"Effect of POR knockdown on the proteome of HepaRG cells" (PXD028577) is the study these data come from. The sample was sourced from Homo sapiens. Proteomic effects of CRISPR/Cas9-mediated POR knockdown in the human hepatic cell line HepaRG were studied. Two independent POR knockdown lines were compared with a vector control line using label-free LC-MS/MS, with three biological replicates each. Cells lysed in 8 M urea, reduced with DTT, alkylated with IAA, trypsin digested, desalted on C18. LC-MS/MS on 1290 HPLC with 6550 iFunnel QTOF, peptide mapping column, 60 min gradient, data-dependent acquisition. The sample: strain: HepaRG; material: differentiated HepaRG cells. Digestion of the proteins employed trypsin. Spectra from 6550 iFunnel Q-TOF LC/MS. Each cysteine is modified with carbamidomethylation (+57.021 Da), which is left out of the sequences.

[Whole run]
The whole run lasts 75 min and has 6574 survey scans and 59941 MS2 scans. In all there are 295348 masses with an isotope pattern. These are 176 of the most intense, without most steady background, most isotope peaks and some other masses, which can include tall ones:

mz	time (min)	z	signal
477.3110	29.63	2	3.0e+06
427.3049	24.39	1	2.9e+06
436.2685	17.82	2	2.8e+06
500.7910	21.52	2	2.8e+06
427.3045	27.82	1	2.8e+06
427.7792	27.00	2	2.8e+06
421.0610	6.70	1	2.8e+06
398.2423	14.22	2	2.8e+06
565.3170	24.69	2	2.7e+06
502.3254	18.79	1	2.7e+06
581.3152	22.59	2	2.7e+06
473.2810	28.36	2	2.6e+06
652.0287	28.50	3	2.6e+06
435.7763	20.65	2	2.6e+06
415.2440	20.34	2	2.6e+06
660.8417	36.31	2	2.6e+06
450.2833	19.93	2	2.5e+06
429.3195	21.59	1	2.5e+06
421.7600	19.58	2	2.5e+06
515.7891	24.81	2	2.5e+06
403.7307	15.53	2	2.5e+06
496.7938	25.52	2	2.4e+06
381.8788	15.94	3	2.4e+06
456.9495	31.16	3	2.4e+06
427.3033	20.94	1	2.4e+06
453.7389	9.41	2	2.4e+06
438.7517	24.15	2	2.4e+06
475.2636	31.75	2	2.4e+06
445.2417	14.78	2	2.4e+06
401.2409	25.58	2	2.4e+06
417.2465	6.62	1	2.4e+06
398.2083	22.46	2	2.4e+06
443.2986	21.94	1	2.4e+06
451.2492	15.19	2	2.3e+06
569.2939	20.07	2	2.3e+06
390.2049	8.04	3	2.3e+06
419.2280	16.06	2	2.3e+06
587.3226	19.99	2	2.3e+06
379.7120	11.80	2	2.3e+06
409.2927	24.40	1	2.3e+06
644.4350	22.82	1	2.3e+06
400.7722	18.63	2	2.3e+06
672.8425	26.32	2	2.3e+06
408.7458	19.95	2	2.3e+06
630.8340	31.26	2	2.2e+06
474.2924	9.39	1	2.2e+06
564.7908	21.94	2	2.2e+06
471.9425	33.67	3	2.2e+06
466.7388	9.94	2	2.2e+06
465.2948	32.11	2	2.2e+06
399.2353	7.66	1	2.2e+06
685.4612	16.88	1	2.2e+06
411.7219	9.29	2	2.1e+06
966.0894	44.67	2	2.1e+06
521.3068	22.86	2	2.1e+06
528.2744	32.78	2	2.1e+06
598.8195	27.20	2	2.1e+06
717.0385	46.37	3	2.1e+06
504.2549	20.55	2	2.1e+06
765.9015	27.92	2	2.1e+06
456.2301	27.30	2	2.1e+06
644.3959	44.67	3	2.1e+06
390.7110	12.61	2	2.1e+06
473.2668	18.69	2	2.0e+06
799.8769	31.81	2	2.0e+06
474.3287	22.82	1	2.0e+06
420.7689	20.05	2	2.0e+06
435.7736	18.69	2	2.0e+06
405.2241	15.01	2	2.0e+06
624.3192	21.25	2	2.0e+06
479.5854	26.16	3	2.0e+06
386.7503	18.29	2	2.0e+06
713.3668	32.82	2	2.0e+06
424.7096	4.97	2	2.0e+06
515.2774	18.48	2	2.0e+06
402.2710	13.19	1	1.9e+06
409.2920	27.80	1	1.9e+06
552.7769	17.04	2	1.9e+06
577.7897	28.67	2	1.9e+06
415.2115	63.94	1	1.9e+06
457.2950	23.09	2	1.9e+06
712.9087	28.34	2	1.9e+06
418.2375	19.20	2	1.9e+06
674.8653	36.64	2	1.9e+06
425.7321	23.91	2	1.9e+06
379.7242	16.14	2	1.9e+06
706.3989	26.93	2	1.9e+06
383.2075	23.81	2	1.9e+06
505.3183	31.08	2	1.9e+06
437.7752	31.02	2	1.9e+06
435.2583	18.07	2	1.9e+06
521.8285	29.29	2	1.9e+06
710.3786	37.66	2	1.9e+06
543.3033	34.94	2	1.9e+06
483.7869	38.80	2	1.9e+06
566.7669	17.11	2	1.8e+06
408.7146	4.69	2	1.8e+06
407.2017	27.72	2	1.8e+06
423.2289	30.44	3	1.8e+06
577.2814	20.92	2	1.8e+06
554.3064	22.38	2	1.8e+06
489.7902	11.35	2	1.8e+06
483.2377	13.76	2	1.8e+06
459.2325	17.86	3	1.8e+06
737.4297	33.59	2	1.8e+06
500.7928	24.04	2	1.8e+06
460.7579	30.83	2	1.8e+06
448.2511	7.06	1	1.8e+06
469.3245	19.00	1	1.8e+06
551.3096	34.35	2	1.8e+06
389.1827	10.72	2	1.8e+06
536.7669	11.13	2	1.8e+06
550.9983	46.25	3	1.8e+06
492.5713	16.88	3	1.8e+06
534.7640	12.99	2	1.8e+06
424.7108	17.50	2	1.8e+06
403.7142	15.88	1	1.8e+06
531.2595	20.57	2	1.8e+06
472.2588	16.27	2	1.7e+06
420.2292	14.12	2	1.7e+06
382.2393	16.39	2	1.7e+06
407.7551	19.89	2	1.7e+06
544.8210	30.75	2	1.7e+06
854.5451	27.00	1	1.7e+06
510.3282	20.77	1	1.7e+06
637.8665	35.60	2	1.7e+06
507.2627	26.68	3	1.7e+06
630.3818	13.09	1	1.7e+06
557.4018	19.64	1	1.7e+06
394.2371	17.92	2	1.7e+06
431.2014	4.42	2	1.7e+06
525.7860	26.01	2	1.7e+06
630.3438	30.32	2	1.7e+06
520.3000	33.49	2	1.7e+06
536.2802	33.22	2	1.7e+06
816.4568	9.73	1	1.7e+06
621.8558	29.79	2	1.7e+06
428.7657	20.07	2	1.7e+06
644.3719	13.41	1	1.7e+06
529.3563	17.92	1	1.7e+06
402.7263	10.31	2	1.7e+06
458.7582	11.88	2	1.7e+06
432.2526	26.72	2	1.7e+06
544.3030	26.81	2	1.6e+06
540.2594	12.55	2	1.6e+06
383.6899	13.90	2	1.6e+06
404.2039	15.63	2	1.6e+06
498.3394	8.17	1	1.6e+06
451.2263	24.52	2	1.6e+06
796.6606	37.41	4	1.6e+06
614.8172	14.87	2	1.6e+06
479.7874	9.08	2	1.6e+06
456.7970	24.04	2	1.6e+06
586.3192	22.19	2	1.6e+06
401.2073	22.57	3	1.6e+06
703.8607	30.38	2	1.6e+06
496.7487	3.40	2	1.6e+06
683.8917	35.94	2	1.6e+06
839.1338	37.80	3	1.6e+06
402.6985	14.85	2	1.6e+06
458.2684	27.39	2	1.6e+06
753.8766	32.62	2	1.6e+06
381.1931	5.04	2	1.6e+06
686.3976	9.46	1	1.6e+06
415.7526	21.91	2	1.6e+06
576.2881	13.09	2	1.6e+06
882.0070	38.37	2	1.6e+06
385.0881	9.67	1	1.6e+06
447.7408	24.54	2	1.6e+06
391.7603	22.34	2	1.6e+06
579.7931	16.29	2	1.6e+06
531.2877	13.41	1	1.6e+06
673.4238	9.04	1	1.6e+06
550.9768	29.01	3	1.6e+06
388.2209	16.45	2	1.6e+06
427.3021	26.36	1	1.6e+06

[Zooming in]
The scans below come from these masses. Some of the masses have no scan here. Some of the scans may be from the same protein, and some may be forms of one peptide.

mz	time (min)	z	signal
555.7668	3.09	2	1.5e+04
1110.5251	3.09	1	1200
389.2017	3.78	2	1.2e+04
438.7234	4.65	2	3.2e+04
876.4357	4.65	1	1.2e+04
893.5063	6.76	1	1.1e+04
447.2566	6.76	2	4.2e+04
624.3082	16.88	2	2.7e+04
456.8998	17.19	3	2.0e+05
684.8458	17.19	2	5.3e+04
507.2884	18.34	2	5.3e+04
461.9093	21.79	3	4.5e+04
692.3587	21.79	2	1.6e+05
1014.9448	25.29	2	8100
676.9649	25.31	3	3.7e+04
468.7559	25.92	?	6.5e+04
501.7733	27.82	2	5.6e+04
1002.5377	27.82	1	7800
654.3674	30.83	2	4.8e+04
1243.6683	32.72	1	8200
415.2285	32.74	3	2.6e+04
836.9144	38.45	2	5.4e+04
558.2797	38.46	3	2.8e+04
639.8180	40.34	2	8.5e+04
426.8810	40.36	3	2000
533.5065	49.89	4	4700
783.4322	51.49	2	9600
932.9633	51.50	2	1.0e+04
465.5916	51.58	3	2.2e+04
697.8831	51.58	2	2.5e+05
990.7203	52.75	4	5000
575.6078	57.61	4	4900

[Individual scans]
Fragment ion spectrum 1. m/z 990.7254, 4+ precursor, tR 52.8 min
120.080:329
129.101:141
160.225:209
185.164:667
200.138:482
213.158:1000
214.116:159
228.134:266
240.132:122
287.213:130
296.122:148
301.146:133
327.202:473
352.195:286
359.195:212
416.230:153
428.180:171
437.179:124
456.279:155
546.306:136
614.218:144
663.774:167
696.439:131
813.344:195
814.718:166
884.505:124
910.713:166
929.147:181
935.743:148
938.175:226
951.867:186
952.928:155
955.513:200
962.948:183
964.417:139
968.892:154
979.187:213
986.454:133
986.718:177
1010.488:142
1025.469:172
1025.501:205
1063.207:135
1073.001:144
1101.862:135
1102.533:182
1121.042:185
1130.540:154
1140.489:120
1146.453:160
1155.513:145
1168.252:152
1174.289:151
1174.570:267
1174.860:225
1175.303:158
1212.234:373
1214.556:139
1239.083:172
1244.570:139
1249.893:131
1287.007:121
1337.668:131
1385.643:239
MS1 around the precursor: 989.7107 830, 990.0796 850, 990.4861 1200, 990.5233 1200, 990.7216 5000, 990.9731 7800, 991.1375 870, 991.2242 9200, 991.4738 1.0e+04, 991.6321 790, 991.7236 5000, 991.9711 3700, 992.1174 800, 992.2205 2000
Ranking:
1. LVNLGCAMGHPSFVMSNSFTNQVMAQIELWTHPDK (confidence 60%)
2. something else (confidence 40%)
Protein: Adenosylhomocysteinase (AHCY, P23526), if the peptide is right
Peak annotations: 213.158 -> b2, 185.164 -> a2, 327.202 -> b3, 120.080 -> immonium F, 359.195 -> y3, 1025.501 -> y8, 1121.042 -> y19-H2O++, 1239.083 -> y21++, 1025.469 -> b19++, 129.101 -> y1-H2O, 1101.862 -> y29+++, 986.454 -> precursor-NH3++++, 1337.668 -> y11, 1249.893 -> y33+++

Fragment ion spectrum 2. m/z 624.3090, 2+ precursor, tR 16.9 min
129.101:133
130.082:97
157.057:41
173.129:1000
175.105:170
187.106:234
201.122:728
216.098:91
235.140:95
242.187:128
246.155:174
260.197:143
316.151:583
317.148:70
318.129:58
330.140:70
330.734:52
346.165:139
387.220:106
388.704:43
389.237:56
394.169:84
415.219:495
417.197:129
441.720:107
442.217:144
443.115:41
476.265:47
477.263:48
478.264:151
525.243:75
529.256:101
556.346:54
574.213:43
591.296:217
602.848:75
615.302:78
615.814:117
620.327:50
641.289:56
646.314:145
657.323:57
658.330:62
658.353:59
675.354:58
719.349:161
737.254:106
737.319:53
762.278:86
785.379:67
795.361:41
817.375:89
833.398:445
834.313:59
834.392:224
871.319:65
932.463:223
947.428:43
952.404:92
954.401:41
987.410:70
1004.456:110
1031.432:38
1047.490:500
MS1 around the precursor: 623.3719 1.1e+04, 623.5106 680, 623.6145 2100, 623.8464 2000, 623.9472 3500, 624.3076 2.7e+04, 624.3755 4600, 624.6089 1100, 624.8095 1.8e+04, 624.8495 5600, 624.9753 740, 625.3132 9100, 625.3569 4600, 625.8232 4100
Ranking:
1. SLDVNQDSELK (confidence 99%)
Protein: Protein S100-A13 (S100A13, Q99584)
Peak annotations: 173.129 -> a2, 201.122 -> b2, 316.151 -> b3, 1047.490 -> y9, 415.219 -> b4, 833.398 -> y7, 932.463 -> y8, 591.296 -> y5, 719.349 -> y6, 260.197 -> y2, 129.101 -> y1-H2O, 417.197 -> y7++, 242.187 -> y2-H2O, 387.220 -> a4, 529.256 -> b5, 615.302 -> precursor-H2O++, 657.323 -> b6, 389.237 -> y3, 476.265 -> y4

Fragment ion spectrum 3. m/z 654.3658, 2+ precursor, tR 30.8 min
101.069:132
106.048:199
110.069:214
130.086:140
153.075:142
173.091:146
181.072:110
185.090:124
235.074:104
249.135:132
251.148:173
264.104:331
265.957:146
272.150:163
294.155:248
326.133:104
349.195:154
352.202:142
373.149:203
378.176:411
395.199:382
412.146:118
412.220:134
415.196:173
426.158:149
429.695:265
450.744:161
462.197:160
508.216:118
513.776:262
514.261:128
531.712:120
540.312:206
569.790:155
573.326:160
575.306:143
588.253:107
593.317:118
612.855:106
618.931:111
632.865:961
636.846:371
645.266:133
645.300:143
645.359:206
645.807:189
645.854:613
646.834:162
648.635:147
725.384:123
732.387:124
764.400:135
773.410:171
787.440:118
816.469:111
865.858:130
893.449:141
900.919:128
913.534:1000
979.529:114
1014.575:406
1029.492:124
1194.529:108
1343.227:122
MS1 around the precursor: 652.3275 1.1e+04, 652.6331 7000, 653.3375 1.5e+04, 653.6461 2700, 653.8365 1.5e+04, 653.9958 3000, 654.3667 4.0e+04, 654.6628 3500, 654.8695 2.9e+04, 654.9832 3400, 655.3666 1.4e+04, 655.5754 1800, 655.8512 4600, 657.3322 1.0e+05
Ranking:
1. [Carbamyl]-HLTPVTLELGGK (confidence 25%)
2. something else (confidence 75%)
Protein: Aldehyde dehydrogenase family 3 member A2 (ALDH3A2, P51648) (or a close relative), if the peptide is right
Peak annotations: 913.534 -> y9, 645.854 -> precursor-NH3++, 1014.575 -> y10, 395.199 -> b3, 294.155 -> b2, 110.069 -> immonium H, 645.359 -> precursor-H2O++, 153.075 -> a1, 130.086 -> y1-NH3, 787.440 -> b7-H2O, 816.469 -> y8, 181.072 -> b1

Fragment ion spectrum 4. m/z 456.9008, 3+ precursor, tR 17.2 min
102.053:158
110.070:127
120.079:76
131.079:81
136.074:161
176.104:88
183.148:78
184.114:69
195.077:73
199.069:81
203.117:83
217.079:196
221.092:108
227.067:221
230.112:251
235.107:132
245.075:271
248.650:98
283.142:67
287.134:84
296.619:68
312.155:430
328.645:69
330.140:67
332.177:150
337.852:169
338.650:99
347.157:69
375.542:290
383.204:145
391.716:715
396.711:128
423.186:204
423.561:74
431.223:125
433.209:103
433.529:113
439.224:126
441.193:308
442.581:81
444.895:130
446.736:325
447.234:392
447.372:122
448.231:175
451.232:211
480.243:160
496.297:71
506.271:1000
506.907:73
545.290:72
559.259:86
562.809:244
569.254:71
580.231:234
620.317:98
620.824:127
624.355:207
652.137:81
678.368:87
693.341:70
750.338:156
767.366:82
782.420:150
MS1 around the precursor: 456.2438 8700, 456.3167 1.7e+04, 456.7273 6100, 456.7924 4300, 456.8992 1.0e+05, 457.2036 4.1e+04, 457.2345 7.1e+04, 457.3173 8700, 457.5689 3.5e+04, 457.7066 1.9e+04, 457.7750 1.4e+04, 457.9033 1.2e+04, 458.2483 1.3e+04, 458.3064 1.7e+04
Ranking:
1. EDITQSAQHALR (confidence 99%)
Protein: Interleukin enhancer-binding factor 3 (ILF3, Q12906)
Peak annotations: 506.271 -> y9++, 391.716 -> y7++, 447.234 -> y8-NH3++, 446.736 -> y8-H2O++, 441.193 -> b4-H2O, 375.542 -> y10+++, 245.075 -> b2, 230.112 -> int. TQ, 562.809 -> y10++, 227.067 -> b2-H2O, 624.355 -> y5, 217.079 -> a2, 102.053 -> a1, 782.420 -> y7, 383.204 -> y7-NH3++, 620.824 -> y11++ M+1, 110.070 -> immonium H, 248.650 -> y4++, 620.317 -> y11++, 678.368 -> y6-NH3, 287.134 -> int. QSA, 569.254 -> b5-H2O, 496.297 -> y4

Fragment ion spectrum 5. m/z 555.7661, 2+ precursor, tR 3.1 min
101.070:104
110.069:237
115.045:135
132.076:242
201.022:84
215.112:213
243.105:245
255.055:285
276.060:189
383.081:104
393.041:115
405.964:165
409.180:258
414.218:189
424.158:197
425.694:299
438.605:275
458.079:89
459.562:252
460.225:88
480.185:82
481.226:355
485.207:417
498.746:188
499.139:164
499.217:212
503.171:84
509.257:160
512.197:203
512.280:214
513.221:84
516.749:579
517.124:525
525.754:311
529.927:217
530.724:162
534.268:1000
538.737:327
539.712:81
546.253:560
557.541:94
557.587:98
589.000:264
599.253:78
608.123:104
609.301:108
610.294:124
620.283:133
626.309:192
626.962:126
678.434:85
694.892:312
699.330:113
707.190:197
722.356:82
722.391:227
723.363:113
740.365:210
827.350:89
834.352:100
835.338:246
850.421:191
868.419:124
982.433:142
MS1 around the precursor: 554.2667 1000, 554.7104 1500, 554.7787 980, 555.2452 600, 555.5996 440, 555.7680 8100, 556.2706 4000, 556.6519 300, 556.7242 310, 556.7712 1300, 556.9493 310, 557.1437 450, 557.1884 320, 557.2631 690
Ranking:
1. [Carbamyl]-AQQNNVEHK (confidence 90%)
Protein: Small ribosomal subunit protein eS7 (RPS7, P62081)
Peak annotations: 485.207 -> b4, 243.105 -> b2, 110.069 -> immonium H, 512.280 -> y4, 215.112 -> a2, 740.365 -> y6, 626.309 -> y5, 850.421 -> y7-H2O, 498.746 -> y8++, 868.419 -> y7, 609.301 -> y5-NH3, 101.070 -> immonium Q, 827.350 -> b7, 722.356 -> y6-H2O, 599.253 -> b5

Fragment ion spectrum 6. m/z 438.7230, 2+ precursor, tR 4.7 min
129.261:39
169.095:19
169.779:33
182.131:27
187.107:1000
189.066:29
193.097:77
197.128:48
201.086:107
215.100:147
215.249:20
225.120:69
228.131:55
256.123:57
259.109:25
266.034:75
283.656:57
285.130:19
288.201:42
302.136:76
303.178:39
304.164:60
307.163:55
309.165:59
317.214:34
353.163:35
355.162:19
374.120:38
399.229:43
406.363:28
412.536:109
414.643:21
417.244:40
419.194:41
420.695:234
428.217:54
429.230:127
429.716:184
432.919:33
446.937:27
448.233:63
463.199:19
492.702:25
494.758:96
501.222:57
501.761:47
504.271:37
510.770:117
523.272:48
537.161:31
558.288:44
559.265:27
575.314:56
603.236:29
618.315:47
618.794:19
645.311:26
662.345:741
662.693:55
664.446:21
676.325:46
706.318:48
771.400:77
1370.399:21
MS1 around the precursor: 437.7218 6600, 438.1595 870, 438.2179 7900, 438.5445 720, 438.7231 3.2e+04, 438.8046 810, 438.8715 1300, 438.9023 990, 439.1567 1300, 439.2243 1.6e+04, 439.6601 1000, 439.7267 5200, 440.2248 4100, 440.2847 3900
Ranking:
1. DVSAQATGK (confidence 95%)
Protein: Alanine--tRNA ligase, cytoplasmic (AARS1, P49588)
Peak annotations: 187.107 -> a2, 662.345 -> y7, 429.716 -> precursor-H2O++, 215.100 -> b2, 302.136 -> b3, 501.222 -> b5, 575.314 -> y6, 558.288 -> y6-NH3, 504.271 -> y5, 645.311 -> y7-NH3, 355.162 -> b4-H2O

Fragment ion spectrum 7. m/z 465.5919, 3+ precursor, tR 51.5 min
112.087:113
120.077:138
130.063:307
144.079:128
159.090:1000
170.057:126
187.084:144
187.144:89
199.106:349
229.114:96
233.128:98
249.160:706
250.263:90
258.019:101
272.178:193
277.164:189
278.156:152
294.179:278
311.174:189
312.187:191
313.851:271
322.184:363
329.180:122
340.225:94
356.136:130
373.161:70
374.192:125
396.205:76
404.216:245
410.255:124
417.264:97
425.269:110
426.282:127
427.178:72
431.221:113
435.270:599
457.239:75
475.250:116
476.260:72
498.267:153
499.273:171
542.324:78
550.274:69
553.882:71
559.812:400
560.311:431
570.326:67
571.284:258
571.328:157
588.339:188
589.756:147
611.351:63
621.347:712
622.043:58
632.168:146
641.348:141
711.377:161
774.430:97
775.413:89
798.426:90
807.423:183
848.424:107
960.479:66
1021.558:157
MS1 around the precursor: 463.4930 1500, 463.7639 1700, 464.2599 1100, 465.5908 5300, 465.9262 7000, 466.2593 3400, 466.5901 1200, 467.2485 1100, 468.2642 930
Ranking:
1. IYPTIWWLFR (confidence 99%)
Protein: Glucose-6-phosphate 1-dehydrogenase (G6PD, P11413)
Peak annotations: 159.090 -> immonium W, 621.347 -> y4, 249.160 -> a2, 435.270 -> y3, 560.311 -> y8++ M+1, 559.812 -> y8++, 322.184 -> y2, 199.106 -> int. PT, 294.179 -> int. PTI-H2O, 404.216 -> y5++, 312.187 -> int. PTI, 311.174 -> y4++, 588.339 -> b5, 807.423 -> y5, 1021.558 -> y7, 498.267 -> int. PTIW, 641.348 -> y9++, 120.077 -> immonium F, 475.250 -> b4, 112.087 -> immonium R-NH3, 774.430 -> b6, 457.239 -> b4-H2O, 373.161 -> int. WW, 570.326 -> b5-H2O, 960.479 -> b7

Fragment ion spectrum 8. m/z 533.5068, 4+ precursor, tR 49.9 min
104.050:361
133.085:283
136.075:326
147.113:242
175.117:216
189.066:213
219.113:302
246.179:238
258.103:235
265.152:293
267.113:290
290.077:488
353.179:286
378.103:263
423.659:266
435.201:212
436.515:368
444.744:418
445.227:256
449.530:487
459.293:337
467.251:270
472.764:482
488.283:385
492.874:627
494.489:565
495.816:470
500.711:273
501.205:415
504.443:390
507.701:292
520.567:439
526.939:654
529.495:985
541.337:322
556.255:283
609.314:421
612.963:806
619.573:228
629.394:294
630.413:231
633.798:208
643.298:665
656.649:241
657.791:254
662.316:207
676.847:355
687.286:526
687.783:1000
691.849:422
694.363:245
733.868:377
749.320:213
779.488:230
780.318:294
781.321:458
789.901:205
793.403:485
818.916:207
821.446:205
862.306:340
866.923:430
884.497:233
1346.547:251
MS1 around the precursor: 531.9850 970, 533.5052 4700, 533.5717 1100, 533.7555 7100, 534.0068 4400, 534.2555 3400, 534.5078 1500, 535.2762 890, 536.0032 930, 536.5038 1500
Ranking:
1. YMNSGPVVAMVWEGLNVVK with a calcium ion in place of two protons (+37.947 Da) (unlocalised) (confidence 40%)
2. something else (confidence 60%)
Protein: Nucleoside diphosphate kinase B (NME2, P22392) (or a close relative), if the peptide is right
Peak annotations: 691.849 -> y12++, 104.050 -> immonium M, 459.293 -> y4, 136.075 -> immonium Y, 629.394 -> y6, 267.113 -> a2, 147.113 -> y1, 246.179 -> y2, 749.320 -> b7, 633.798 -> y11-NH3++, 789.901 -> y14++

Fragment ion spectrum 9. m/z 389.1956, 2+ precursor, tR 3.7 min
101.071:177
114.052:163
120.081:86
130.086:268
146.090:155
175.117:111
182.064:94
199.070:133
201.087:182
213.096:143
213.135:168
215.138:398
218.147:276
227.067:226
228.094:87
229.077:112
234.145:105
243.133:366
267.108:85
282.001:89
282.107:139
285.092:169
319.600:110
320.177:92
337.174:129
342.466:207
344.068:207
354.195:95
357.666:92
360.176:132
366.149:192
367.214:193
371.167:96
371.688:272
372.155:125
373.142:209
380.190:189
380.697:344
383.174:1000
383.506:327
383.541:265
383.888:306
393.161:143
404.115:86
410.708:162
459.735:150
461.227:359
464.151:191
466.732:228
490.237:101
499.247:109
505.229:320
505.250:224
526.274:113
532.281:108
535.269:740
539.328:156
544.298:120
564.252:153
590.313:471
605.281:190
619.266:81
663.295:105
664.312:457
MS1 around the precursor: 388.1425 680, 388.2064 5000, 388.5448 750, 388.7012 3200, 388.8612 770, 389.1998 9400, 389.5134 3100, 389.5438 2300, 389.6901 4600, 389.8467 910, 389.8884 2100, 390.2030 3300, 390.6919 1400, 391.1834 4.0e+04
Ranking: unassigned

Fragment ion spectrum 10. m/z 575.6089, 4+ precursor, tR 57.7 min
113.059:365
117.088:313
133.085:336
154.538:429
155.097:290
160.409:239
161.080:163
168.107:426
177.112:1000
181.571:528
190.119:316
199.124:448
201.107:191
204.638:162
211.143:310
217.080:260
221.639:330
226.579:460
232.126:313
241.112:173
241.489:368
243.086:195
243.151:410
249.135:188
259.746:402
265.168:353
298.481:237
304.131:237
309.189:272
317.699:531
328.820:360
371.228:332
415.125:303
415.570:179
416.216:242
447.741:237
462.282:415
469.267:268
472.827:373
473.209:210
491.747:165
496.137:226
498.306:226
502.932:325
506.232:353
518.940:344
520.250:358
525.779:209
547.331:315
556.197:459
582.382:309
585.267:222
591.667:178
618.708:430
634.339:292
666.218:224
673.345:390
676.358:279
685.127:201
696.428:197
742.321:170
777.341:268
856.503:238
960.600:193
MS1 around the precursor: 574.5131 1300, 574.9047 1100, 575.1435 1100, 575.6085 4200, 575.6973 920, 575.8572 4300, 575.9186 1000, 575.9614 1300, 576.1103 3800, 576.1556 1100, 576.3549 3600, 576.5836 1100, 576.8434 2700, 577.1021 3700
Ranking: unidentified

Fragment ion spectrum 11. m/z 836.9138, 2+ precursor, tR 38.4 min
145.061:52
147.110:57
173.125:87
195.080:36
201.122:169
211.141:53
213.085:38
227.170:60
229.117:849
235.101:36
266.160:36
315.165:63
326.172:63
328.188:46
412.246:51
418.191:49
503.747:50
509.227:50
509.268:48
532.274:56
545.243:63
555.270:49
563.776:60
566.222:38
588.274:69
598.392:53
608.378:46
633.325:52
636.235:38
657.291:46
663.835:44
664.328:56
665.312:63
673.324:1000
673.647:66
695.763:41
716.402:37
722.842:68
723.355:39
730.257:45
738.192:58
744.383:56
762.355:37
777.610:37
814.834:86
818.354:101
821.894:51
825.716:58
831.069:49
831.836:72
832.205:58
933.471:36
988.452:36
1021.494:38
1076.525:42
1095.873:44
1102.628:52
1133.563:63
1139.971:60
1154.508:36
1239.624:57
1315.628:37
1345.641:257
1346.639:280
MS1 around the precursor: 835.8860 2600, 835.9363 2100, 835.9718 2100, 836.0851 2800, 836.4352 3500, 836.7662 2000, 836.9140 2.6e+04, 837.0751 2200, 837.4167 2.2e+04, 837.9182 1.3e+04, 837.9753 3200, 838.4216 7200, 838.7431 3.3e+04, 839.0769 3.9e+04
Ranking:
1. DLVPDLSNFYAQYK (confidence 90%)
Protein: Succinate dehydrogenase [ubiquinone] iron-sulfur subunit, mitochondrial (SDHB, P21912)
Peak annotations: 673.324 -> y11++, 229.117 -> b2, 1346.639 -> b12-NH3, 1345.641 -> y11, 201.122 -> a2, 1133.563 -> y9, 326.172 -> int. PDL, 315.165 -> int. LSN, 147.110 -> y1, 664.328 -> y11-H2O++, 509.268 -> y4, 328.188 -> b3, 213.085 -> int. PD

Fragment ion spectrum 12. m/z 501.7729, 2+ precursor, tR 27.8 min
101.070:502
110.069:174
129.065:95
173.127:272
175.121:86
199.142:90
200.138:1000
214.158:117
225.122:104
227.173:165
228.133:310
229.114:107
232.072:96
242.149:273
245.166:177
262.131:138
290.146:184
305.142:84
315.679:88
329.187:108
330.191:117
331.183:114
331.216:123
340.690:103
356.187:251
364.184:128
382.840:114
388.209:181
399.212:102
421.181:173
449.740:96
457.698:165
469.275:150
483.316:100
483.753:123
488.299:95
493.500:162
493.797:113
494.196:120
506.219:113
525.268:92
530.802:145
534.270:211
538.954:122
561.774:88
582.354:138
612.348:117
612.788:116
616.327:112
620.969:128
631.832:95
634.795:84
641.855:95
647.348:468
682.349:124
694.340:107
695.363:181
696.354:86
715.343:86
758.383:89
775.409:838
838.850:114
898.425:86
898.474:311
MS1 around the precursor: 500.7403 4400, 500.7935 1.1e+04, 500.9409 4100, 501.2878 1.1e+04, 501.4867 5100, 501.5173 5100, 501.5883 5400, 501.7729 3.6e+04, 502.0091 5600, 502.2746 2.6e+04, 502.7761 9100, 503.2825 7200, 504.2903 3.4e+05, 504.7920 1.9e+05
Ranking:
1. NLQLLMDR (confidence 99%)
Protein: Eukaryotic translation initiation factor 3 subunit H (EIF3H, O15372)
Peak annotations: 200.138 -> a2, 775.409 -> y6, 101.070 -> immonium Q, 647.348 -> y5, 228.133 -> b2, 356.187 -> b3, 534.270 -> y4, 290.146 -> y2, 388.209 -> y6++, 421.181 -> y3, 469.275 -> b4, 582.354 -> b5, 758.383 -> y6-NH3, 175.121 -> y1

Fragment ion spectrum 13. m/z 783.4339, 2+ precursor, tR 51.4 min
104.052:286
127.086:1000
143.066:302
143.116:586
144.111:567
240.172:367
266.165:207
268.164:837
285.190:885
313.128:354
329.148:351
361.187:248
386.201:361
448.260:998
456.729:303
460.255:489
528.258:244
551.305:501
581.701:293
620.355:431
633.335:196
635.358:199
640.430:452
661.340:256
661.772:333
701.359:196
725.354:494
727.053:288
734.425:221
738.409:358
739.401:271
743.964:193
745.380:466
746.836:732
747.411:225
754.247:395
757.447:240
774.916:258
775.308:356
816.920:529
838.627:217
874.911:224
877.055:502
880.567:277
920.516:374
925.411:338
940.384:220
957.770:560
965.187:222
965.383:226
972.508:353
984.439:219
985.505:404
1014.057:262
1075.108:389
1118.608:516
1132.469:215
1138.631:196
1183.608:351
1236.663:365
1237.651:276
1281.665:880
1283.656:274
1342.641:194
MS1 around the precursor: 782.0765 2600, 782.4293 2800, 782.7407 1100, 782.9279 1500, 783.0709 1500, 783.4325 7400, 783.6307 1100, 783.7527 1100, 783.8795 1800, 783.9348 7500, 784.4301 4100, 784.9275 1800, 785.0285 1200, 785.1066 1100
Ranking: not identified

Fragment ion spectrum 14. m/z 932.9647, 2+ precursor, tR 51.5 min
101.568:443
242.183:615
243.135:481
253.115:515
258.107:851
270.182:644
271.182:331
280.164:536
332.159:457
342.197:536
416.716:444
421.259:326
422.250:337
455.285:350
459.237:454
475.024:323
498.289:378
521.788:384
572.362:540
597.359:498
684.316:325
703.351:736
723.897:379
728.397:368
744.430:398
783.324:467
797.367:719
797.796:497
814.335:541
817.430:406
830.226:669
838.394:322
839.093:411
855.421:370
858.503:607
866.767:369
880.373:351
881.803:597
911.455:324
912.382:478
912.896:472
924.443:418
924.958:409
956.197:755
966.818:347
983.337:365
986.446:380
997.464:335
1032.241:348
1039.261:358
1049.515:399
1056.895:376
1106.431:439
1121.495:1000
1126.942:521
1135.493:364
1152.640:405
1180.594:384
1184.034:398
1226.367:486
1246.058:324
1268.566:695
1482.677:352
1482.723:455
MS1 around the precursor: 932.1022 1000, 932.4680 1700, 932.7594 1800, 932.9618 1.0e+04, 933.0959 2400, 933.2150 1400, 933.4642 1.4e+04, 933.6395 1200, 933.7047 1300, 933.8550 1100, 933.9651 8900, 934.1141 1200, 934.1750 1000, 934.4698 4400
Ranking:
1. [Carbamyl]-LILDVFCGSQMHFVR (confidence 80%)
2. something else (confidence 20%)
Protein: Glucose-6-phosphate 1-dehydrogenase (G6PD, P11413), if the peptide is right
Peak annotations: 1121.495 -> y9, 1268.566 -> y10, 270.182 -> b2, 242.183 -> a2, 597.359 -> b5, 924.443 -> precursor-NH3++, 817.430 -> y6, 744.430 -> b6, 498.289 -> b4, 1482.677 -> y12, 421.259 -> y3, 684.316 -> y11++

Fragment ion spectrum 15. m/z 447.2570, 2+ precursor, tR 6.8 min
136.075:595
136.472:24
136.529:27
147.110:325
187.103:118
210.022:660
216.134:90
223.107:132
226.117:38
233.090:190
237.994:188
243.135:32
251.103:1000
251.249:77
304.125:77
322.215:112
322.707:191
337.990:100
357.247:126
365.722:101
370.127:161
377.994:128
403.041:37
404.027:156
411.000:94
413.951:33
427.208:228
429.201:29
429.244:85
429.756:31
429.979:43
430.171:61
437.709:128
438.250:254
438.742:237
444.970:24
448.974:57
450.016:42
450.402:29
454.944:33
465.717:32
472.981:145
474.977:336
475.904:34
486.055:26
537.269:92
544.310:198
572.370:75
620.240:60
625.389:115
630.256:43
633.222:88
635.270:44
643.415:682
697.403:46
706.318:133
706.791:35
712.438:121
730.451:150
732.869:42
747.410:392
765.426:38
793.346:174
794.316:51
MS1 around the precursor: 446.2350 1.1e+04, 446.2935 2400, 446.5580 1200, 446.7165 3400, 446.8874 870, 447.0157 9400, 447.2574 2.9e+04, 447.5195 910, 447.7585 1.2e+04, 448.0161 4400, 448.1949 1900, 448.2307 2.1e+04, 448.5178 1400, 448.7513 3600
Ranking:
1. YSASKPLK (confidence 95%)
Protein: Adenosylhomocysteinase (AHCY, P23526)
Peak annotations: 251.103 -> b2, 643.415 -> y6, 136.075 -> immonium Y, 747.410 -> b7, 438.250 -> precursor-H2O++, 438.742 -> precursor-NH3++, 233.090 -> b2-H2O, 730.451 -> y7, 223.107 -> a2, 357.247 -> y3, 712.438 -> y7-H2O, 322.215 -> y6++, 365.722 -> y7++, 537.269 -> b5, 216.134 -> int. SK, 304.125 -> b3-H2O, 572.370 -> y5

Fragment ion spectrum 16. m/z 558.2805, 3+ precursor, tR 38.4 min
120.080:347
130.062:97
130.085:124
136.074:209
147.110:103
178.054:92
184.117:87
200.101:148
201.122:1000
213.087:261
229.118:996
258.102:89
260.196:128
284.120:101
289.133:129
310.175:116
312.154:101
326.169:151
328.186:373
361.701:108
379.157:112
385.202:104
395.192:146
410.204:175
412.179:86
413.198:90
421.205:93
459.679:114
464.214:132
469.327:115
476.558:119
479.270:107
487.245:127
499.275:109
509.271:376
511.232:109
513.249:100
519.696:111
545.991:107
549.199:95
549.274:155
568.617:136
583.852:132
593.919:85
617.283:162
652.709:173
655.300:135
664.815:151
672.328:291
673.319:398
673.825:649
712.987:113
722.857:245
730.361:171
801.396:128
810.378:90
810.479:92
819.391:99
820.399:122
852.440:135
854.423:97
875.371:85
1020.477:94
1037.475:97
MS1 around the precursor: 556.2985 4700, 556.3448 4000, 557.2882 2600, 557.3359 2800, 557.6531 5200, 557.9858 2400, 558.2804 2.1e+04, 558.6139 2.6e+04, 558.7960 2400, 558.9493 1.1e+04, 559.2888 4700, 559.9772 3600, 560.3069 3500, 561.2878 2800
Same neutral mass as scan 11, in a different charge state and at about the same time. Recurring here: that scan's b2, b3, y4 and y11++.
Ranking:
1. DLVPDLSNFYAQYK (confidence 99%)
Protein: Succinate dehydrogenase [ubiquinone] iron-sulfur subunit, mitochondrial (SDHB, P21912)
Peak annotations: 201.122 -> a2, 229.118 -> b2, 673.825 -> y11++ M+1, 673.319 -> y11++, 509.271 -> y4, 328.186 -> b3, 120.080 -> immonium F, 672.328 -> y5, 213.087 -> int. PD, 722.857 -> y12++, 136.074 -> immonium Y, 410.204 -> y6++, 326.169 -> int. PDL, 664.815 -> y11-NH3++, 200.101 -> int. AQ, 130.085 -> y1-NH3, 310.175 -> y2, 312.154 -> int. VPD, 854.423 -> b8, 1020.477 -> y8, 421.205 -> y3-NH3

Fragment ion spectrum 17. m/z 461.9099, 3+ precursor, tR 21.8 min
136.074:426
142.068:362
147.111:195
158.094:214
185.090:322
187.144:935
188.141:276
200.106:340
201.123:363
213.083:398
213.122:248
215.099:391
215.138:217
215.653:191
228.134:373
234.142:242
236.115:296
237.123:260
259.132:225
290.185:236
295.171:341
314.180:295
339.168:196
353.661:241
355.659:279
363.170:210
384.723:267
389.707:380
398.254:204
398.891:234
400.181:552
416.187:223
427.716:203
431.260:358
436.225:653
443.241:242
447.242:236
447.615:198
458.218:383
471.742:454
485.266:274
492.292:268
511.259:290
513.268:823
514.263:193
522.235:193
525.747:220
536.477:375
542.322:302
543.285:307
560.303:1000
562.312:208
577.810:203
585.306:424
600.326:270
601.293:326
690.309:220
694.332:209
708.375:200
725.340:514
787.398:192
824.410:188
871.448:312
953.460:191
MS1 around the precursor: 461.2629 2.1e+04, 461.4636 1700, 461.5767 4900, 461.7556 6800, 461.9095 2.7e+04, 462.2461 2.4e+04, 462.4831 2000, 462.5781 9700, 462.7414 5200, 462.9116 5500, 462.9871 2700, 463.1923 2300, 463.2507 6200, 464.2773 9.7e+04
Ranking:
1. VDINAPDVEVQGK (confidence 99%)
Protein: Neuroblast differentiation-associated protein AHNAK (AHNAK, Q09666)
Peak annotations: 560.303 -> y5, 513.268 -> b5, 436.225 -> y8++, 725.340 -> b7, 471.742 -> y9++, 585.306 -> y11++, 215.099 -> b2, 431.260 -> y4, 871.448 -> y8, 543.285 -> y5-NH3, 314.180 -> y3-H2O, 485.266 -> a5, 427.716 -> y8-NH3++, 147.111 -> y1, 953.460 -> b9, 824.410 -> b8

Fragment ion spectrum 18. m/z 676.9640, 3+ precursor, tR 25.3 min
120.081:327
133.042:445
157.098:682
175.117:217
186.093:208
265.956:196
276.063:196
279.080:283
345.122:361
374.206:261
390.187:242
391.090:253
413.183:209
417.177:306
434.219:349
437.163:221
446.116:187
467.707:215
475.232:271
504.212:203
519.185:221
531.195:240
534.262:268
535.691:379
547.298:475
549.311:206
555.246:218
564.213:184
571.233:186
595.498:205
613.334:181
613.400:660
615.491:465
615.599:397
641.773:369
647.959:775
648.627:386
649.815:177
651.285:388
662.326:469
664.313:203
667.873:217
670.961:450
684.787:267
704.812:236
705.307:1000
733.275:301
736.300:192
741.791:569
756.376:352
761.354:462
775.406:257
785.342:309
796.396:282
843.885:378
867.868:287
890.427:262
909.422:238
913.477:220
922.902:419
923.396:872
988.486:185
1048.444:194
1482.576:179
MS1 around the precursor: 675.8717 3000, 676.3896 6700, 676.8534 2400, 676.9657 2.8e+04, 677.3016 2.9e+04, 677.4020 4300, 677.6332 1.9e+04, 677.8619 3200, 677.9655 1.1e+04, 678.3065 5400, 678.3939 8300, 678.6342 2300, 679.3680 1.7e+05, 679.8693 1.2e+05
Ranking:
1. SPCYIDKDCDLDIVCR (confidence 99%)
Protein: Aldehyde dehydrogenase family 3 member A2 (ALDH3A2, P51648)
Peak annotations: 923.396 -> y14++ M+1, 157.098 -> a2, 741.791 -> b12++, 547.298 -> y4, 662.326 -> y5, 761.354 -> y12++, 670.961 -> precursor-H2O+++, 133.042 -> immonium C(cam), 922.902 -> y14++, 615.599 -> y14+++, 345.122 -> b3, 434.219 -> y3, 733.275 -> b12-NH3++, 890.427 -> y7, 775.406 -> y6, 391.090 -> int. DCD, 704.812 -> y11++, 519.185 -> int. DKDC, 175.117 -> y1, 736.300 -> b6, 1482.576 -> b12

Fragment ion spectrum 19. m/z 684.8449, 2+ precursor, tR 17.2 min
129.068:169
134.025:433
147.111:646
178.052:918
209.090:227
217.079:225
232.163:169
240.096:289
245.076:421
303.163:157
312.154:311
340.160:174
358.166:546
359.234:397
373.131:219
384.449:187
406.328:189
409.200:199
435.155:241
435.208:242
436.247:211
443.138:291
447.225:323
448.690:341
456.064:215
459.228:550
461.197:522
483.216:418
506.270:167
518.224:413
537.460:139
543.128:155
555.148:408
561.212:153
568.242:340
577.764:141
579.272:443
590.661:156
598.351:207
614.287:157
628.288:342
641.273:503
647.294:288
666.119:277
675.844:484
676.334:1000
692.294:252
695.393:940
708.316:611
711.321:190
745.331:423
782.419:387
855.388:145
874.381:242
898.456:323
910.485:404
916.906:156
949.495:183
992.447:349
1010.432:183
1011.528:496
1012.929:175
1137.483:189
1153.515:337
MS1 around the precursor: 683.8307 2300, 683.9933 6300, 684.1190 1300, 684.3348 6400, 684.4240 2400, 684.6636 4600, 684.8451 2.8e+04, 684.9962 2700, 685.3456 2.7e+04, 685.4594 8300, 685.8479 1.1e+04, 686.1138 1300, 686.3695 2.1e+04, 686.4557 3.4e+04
Same neutral mass as scan 4, in a different charge state and at about the same time. Shared peaks include that scan's b2, y7 and y9++.
Ranking:
1. EDITQSAQHALR (confidence 99%)
Protein: Interleukin enhancer-binding factor 3 (ILF3, Q12906)
Peak annotations: 676.334 -> precursor-NH3++, 695.393 -> y6, 358.166 -> b3, 1011.528 -> y9, 675.844 -> precursor-H2O++, 745.331 -> b7, 245.076 -> b2, 910.485 -> y8, 359.234 -> y3, 782.419 -> y7, 992.447 -> b9-H2O, 447.225 -> y8-NH3++, 217.079 -> a2, 506.270 -> y9++, 855.388 -> b8-H2O

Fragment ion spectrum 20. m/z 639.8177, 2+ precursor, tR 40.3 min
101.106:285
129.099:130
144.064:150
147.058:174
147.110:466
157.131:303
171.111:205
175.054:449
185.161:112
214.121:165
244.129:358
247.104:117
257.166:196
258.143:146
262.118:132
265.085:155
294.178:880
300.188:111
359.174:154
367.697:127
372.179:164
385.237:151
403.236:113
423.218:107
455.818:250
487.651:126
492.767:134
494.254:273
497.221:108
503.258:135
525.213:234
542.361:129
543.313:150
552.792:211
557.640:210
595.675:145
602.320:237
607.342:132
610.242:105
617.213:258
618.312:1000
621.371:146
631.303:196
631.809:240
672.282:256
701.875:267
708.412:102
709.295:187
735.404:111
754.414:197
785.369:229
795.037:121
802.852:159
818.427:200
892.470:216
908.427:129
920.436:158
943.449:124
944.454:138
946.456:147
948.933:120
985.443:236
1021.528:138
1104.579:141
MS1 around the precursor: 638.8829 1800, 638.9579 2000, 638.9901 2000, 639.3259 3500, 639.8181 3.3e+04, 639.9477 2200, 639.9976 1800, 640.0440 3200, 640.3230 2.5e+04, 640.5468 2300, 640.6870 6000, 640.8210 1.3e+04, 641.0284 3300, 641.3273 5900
Ranking:
1. [Carbamyl]-MVNHFIAEFK (confidence 90%)
Protein: Heat shock cognate 71 kDa protein (HSPA8, P11142)
Peak annotations: 294.178 -> y2, 147.110 -> y1, 175.054 -> b1, 101.106 -> immonium K, 494.254 -> y4, 672.282 -> b5, 631.809 -> precursor-NH3++ M+1, 985.443 -> b8, 525.213 -> b4, 785.369 -> b6, 552.792 -> y9++, 754.414 -> y6, 631.303 -> precursor-NH3++, 147.058 -> a1, 1104.579 -> y9, 503.258 -> y8++, 607.342 -> y5, 129.099 -> y1-H2O, 497.221 -> a4, 423.218 -> y3

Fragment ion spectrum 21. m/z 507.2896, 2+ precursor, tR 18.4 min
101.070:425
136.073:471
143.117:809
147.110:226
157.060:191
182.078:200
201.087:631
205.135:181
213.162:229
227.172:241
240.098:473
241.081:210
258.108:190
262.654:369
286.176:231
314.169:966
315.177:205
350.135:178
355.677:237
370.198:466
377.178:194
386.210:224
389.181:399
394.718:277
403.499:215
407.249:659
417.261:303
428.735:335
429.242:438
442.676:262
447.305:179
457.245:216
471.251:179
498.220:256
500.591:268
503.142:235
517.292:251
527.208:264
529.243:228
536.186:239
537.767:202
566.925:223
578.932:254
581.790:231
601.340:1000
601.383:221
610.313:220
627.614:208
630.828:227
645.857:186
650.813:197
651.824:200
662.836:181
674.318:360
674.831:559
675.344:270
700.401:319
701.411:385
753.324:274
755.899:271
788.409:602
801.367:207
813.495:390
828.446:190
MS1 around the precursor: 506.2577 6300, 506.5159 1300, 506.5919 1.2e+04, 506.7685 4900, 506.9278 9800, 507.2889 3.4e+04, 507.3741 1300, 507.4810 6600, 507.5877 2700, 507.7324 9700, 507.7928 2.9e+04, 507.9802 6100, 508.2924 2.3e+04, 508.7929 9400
Ranking:
1. AELVGQLQR (confidence 90%)
Protein: Phospholysine phosphohistidine inorganic pyrophosphate phosphatase (LHPP, Q9H008)
Peak annotations: 601.340 -> y5, 314.169 -> b3, 407.249 -> y7++, 201.087 -> b2, 101.070 -> immonium Q, 813.495 -> y7, 700.401 -> y6, 286.176 -> a3

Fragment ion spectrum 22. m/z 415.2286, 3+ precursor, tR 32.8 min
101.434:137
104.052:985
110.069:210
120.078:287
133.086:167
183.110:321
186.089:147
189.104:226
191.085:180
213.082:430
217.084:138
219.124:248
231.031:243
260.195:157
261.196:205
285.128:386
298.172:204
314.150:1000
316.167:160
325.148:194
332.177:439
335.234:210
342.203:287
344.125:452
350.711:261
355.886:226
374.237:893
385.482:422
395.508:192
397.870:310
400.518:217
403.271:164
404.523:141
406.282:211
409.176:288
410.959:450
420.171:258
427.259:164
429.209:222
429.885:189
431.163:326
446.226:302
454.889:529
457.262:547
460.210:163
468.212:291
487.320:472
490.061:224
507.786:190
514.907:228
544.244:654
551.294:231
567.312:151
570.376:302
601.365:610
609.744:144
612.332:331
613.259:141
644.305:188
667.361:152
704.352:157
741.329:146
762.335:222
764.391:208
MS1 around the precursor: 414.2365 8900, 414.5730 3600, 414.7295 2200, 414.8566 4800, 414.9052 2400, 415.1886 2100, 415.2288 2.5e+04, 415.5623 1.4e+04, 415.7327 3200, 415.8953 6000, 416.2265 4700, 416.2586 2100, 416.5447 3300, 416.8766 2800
Ranking:
1. ISMPDVNLNLK (confidence 99%)
Protein: Neuroblast differentiation-associated protein AHNAK (AHNAK, Q09666)
Peak annotations: 314.150 -> b3-H2O, 104.052 -> immonium M, 374.237 -> y3, 544.244 -> b5, 601.365 -> y5, 487.320 -> y4, 344.125 -> int. MPD, 183.110 -> b2-H2O, 342.203 -> y6-NH3++, 429.209 -> b4, 260.195 -> y2

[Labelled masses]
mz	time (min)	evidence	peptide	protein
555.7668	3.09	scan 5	[Carbamyl]-AQQNNVEHK	RPS7
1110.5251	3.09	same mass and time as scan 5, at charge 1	[Carbamyl]-AQQNNVEHK	RPS7
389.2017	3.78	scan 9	unassigned	-
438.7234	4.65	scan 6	DVSAQATGK	AARS1
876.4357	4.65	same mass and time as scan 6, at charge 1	DVSAQATGK	AARS1
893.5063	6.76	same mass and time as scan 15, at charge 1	YSASKPLK	AHCY
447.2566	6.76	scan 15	YSASKPLK	AHCY
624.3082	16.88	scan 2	SLDVNQDSELK	S100A13
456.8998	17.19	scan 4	EDITQSAQHALR	ILF3
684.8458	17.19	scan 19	EDITQSAQHALR	ILF3
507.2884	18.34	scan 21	AELVGQLQR	LHPP
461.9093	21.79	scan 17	VDINAPDVEVQGK	AHNAK
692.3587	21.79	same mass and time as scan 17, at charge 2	VDINAPDVEVQGK	AHNAK
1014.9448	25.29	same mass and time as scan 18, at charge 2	SPCYIDKDCDLDIVCR	ALDH3A2
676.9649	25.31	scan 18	SPCYIDKDCDLDIVCR	ALDH3A2
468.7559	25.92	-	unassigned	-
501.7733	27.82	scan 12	NLQLLMDR	EIF3H
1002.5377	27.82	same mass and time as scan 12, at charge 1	NLQLLMDR	EIF3H
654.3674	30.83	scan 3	[Carbamyl]-HLTPVTLELGGK (only a guess)	ALDH3A2 (or a close relative), if the peptide is right
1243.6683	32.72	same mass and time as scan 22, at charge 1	ISMPDVNLNLK	AHNAK
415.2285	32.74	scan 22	ISMPDVNLNLK	AHNAK
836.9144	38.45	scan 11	DLVPDLSNFYAQYK	SDHB
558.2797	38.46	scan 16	DLVPDLSNFYAQYK	SDHB
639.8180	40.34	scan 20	[Carbamyl]-MVNHFIAEFK	HSPA8
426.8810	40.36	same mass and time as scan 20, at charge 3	[Carbamyl]-MVNHFIAEFK	HSPA8
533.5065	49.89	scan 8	YMNSGPVVAMVWEGLNVVK and a calcium ion in place of two protons (+37.947 Da), position not fixed by the fragments (only a guess)	NME2 (or a close relative), if the peptide is right
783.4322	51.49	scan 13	unassigned	-
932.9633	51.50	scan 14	[Carbamyl]-LILDVFCGSQMHFVR (uncertain)	G6PD, if the peptide is right
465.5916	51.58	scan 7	IYPTIWWLFR	G6PD
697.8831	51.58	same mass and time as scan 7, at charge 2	IYPTIWWLFR	G6PD
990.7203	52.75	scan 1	LVNLGCAMGHPSFVMSNSFTNQVMAQIELWTHPDK (uncertain)	AHCY, if the peptide is right
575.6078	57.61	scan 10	unassigned	-

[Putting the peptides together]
- Scans 17 and 22: 2 peptides of Neuroblast differentiation-associated protein AHNAK (AHNAK, Q09666). These scans cover residues 2184-2194 and 3385-3397 of its 5890 residues.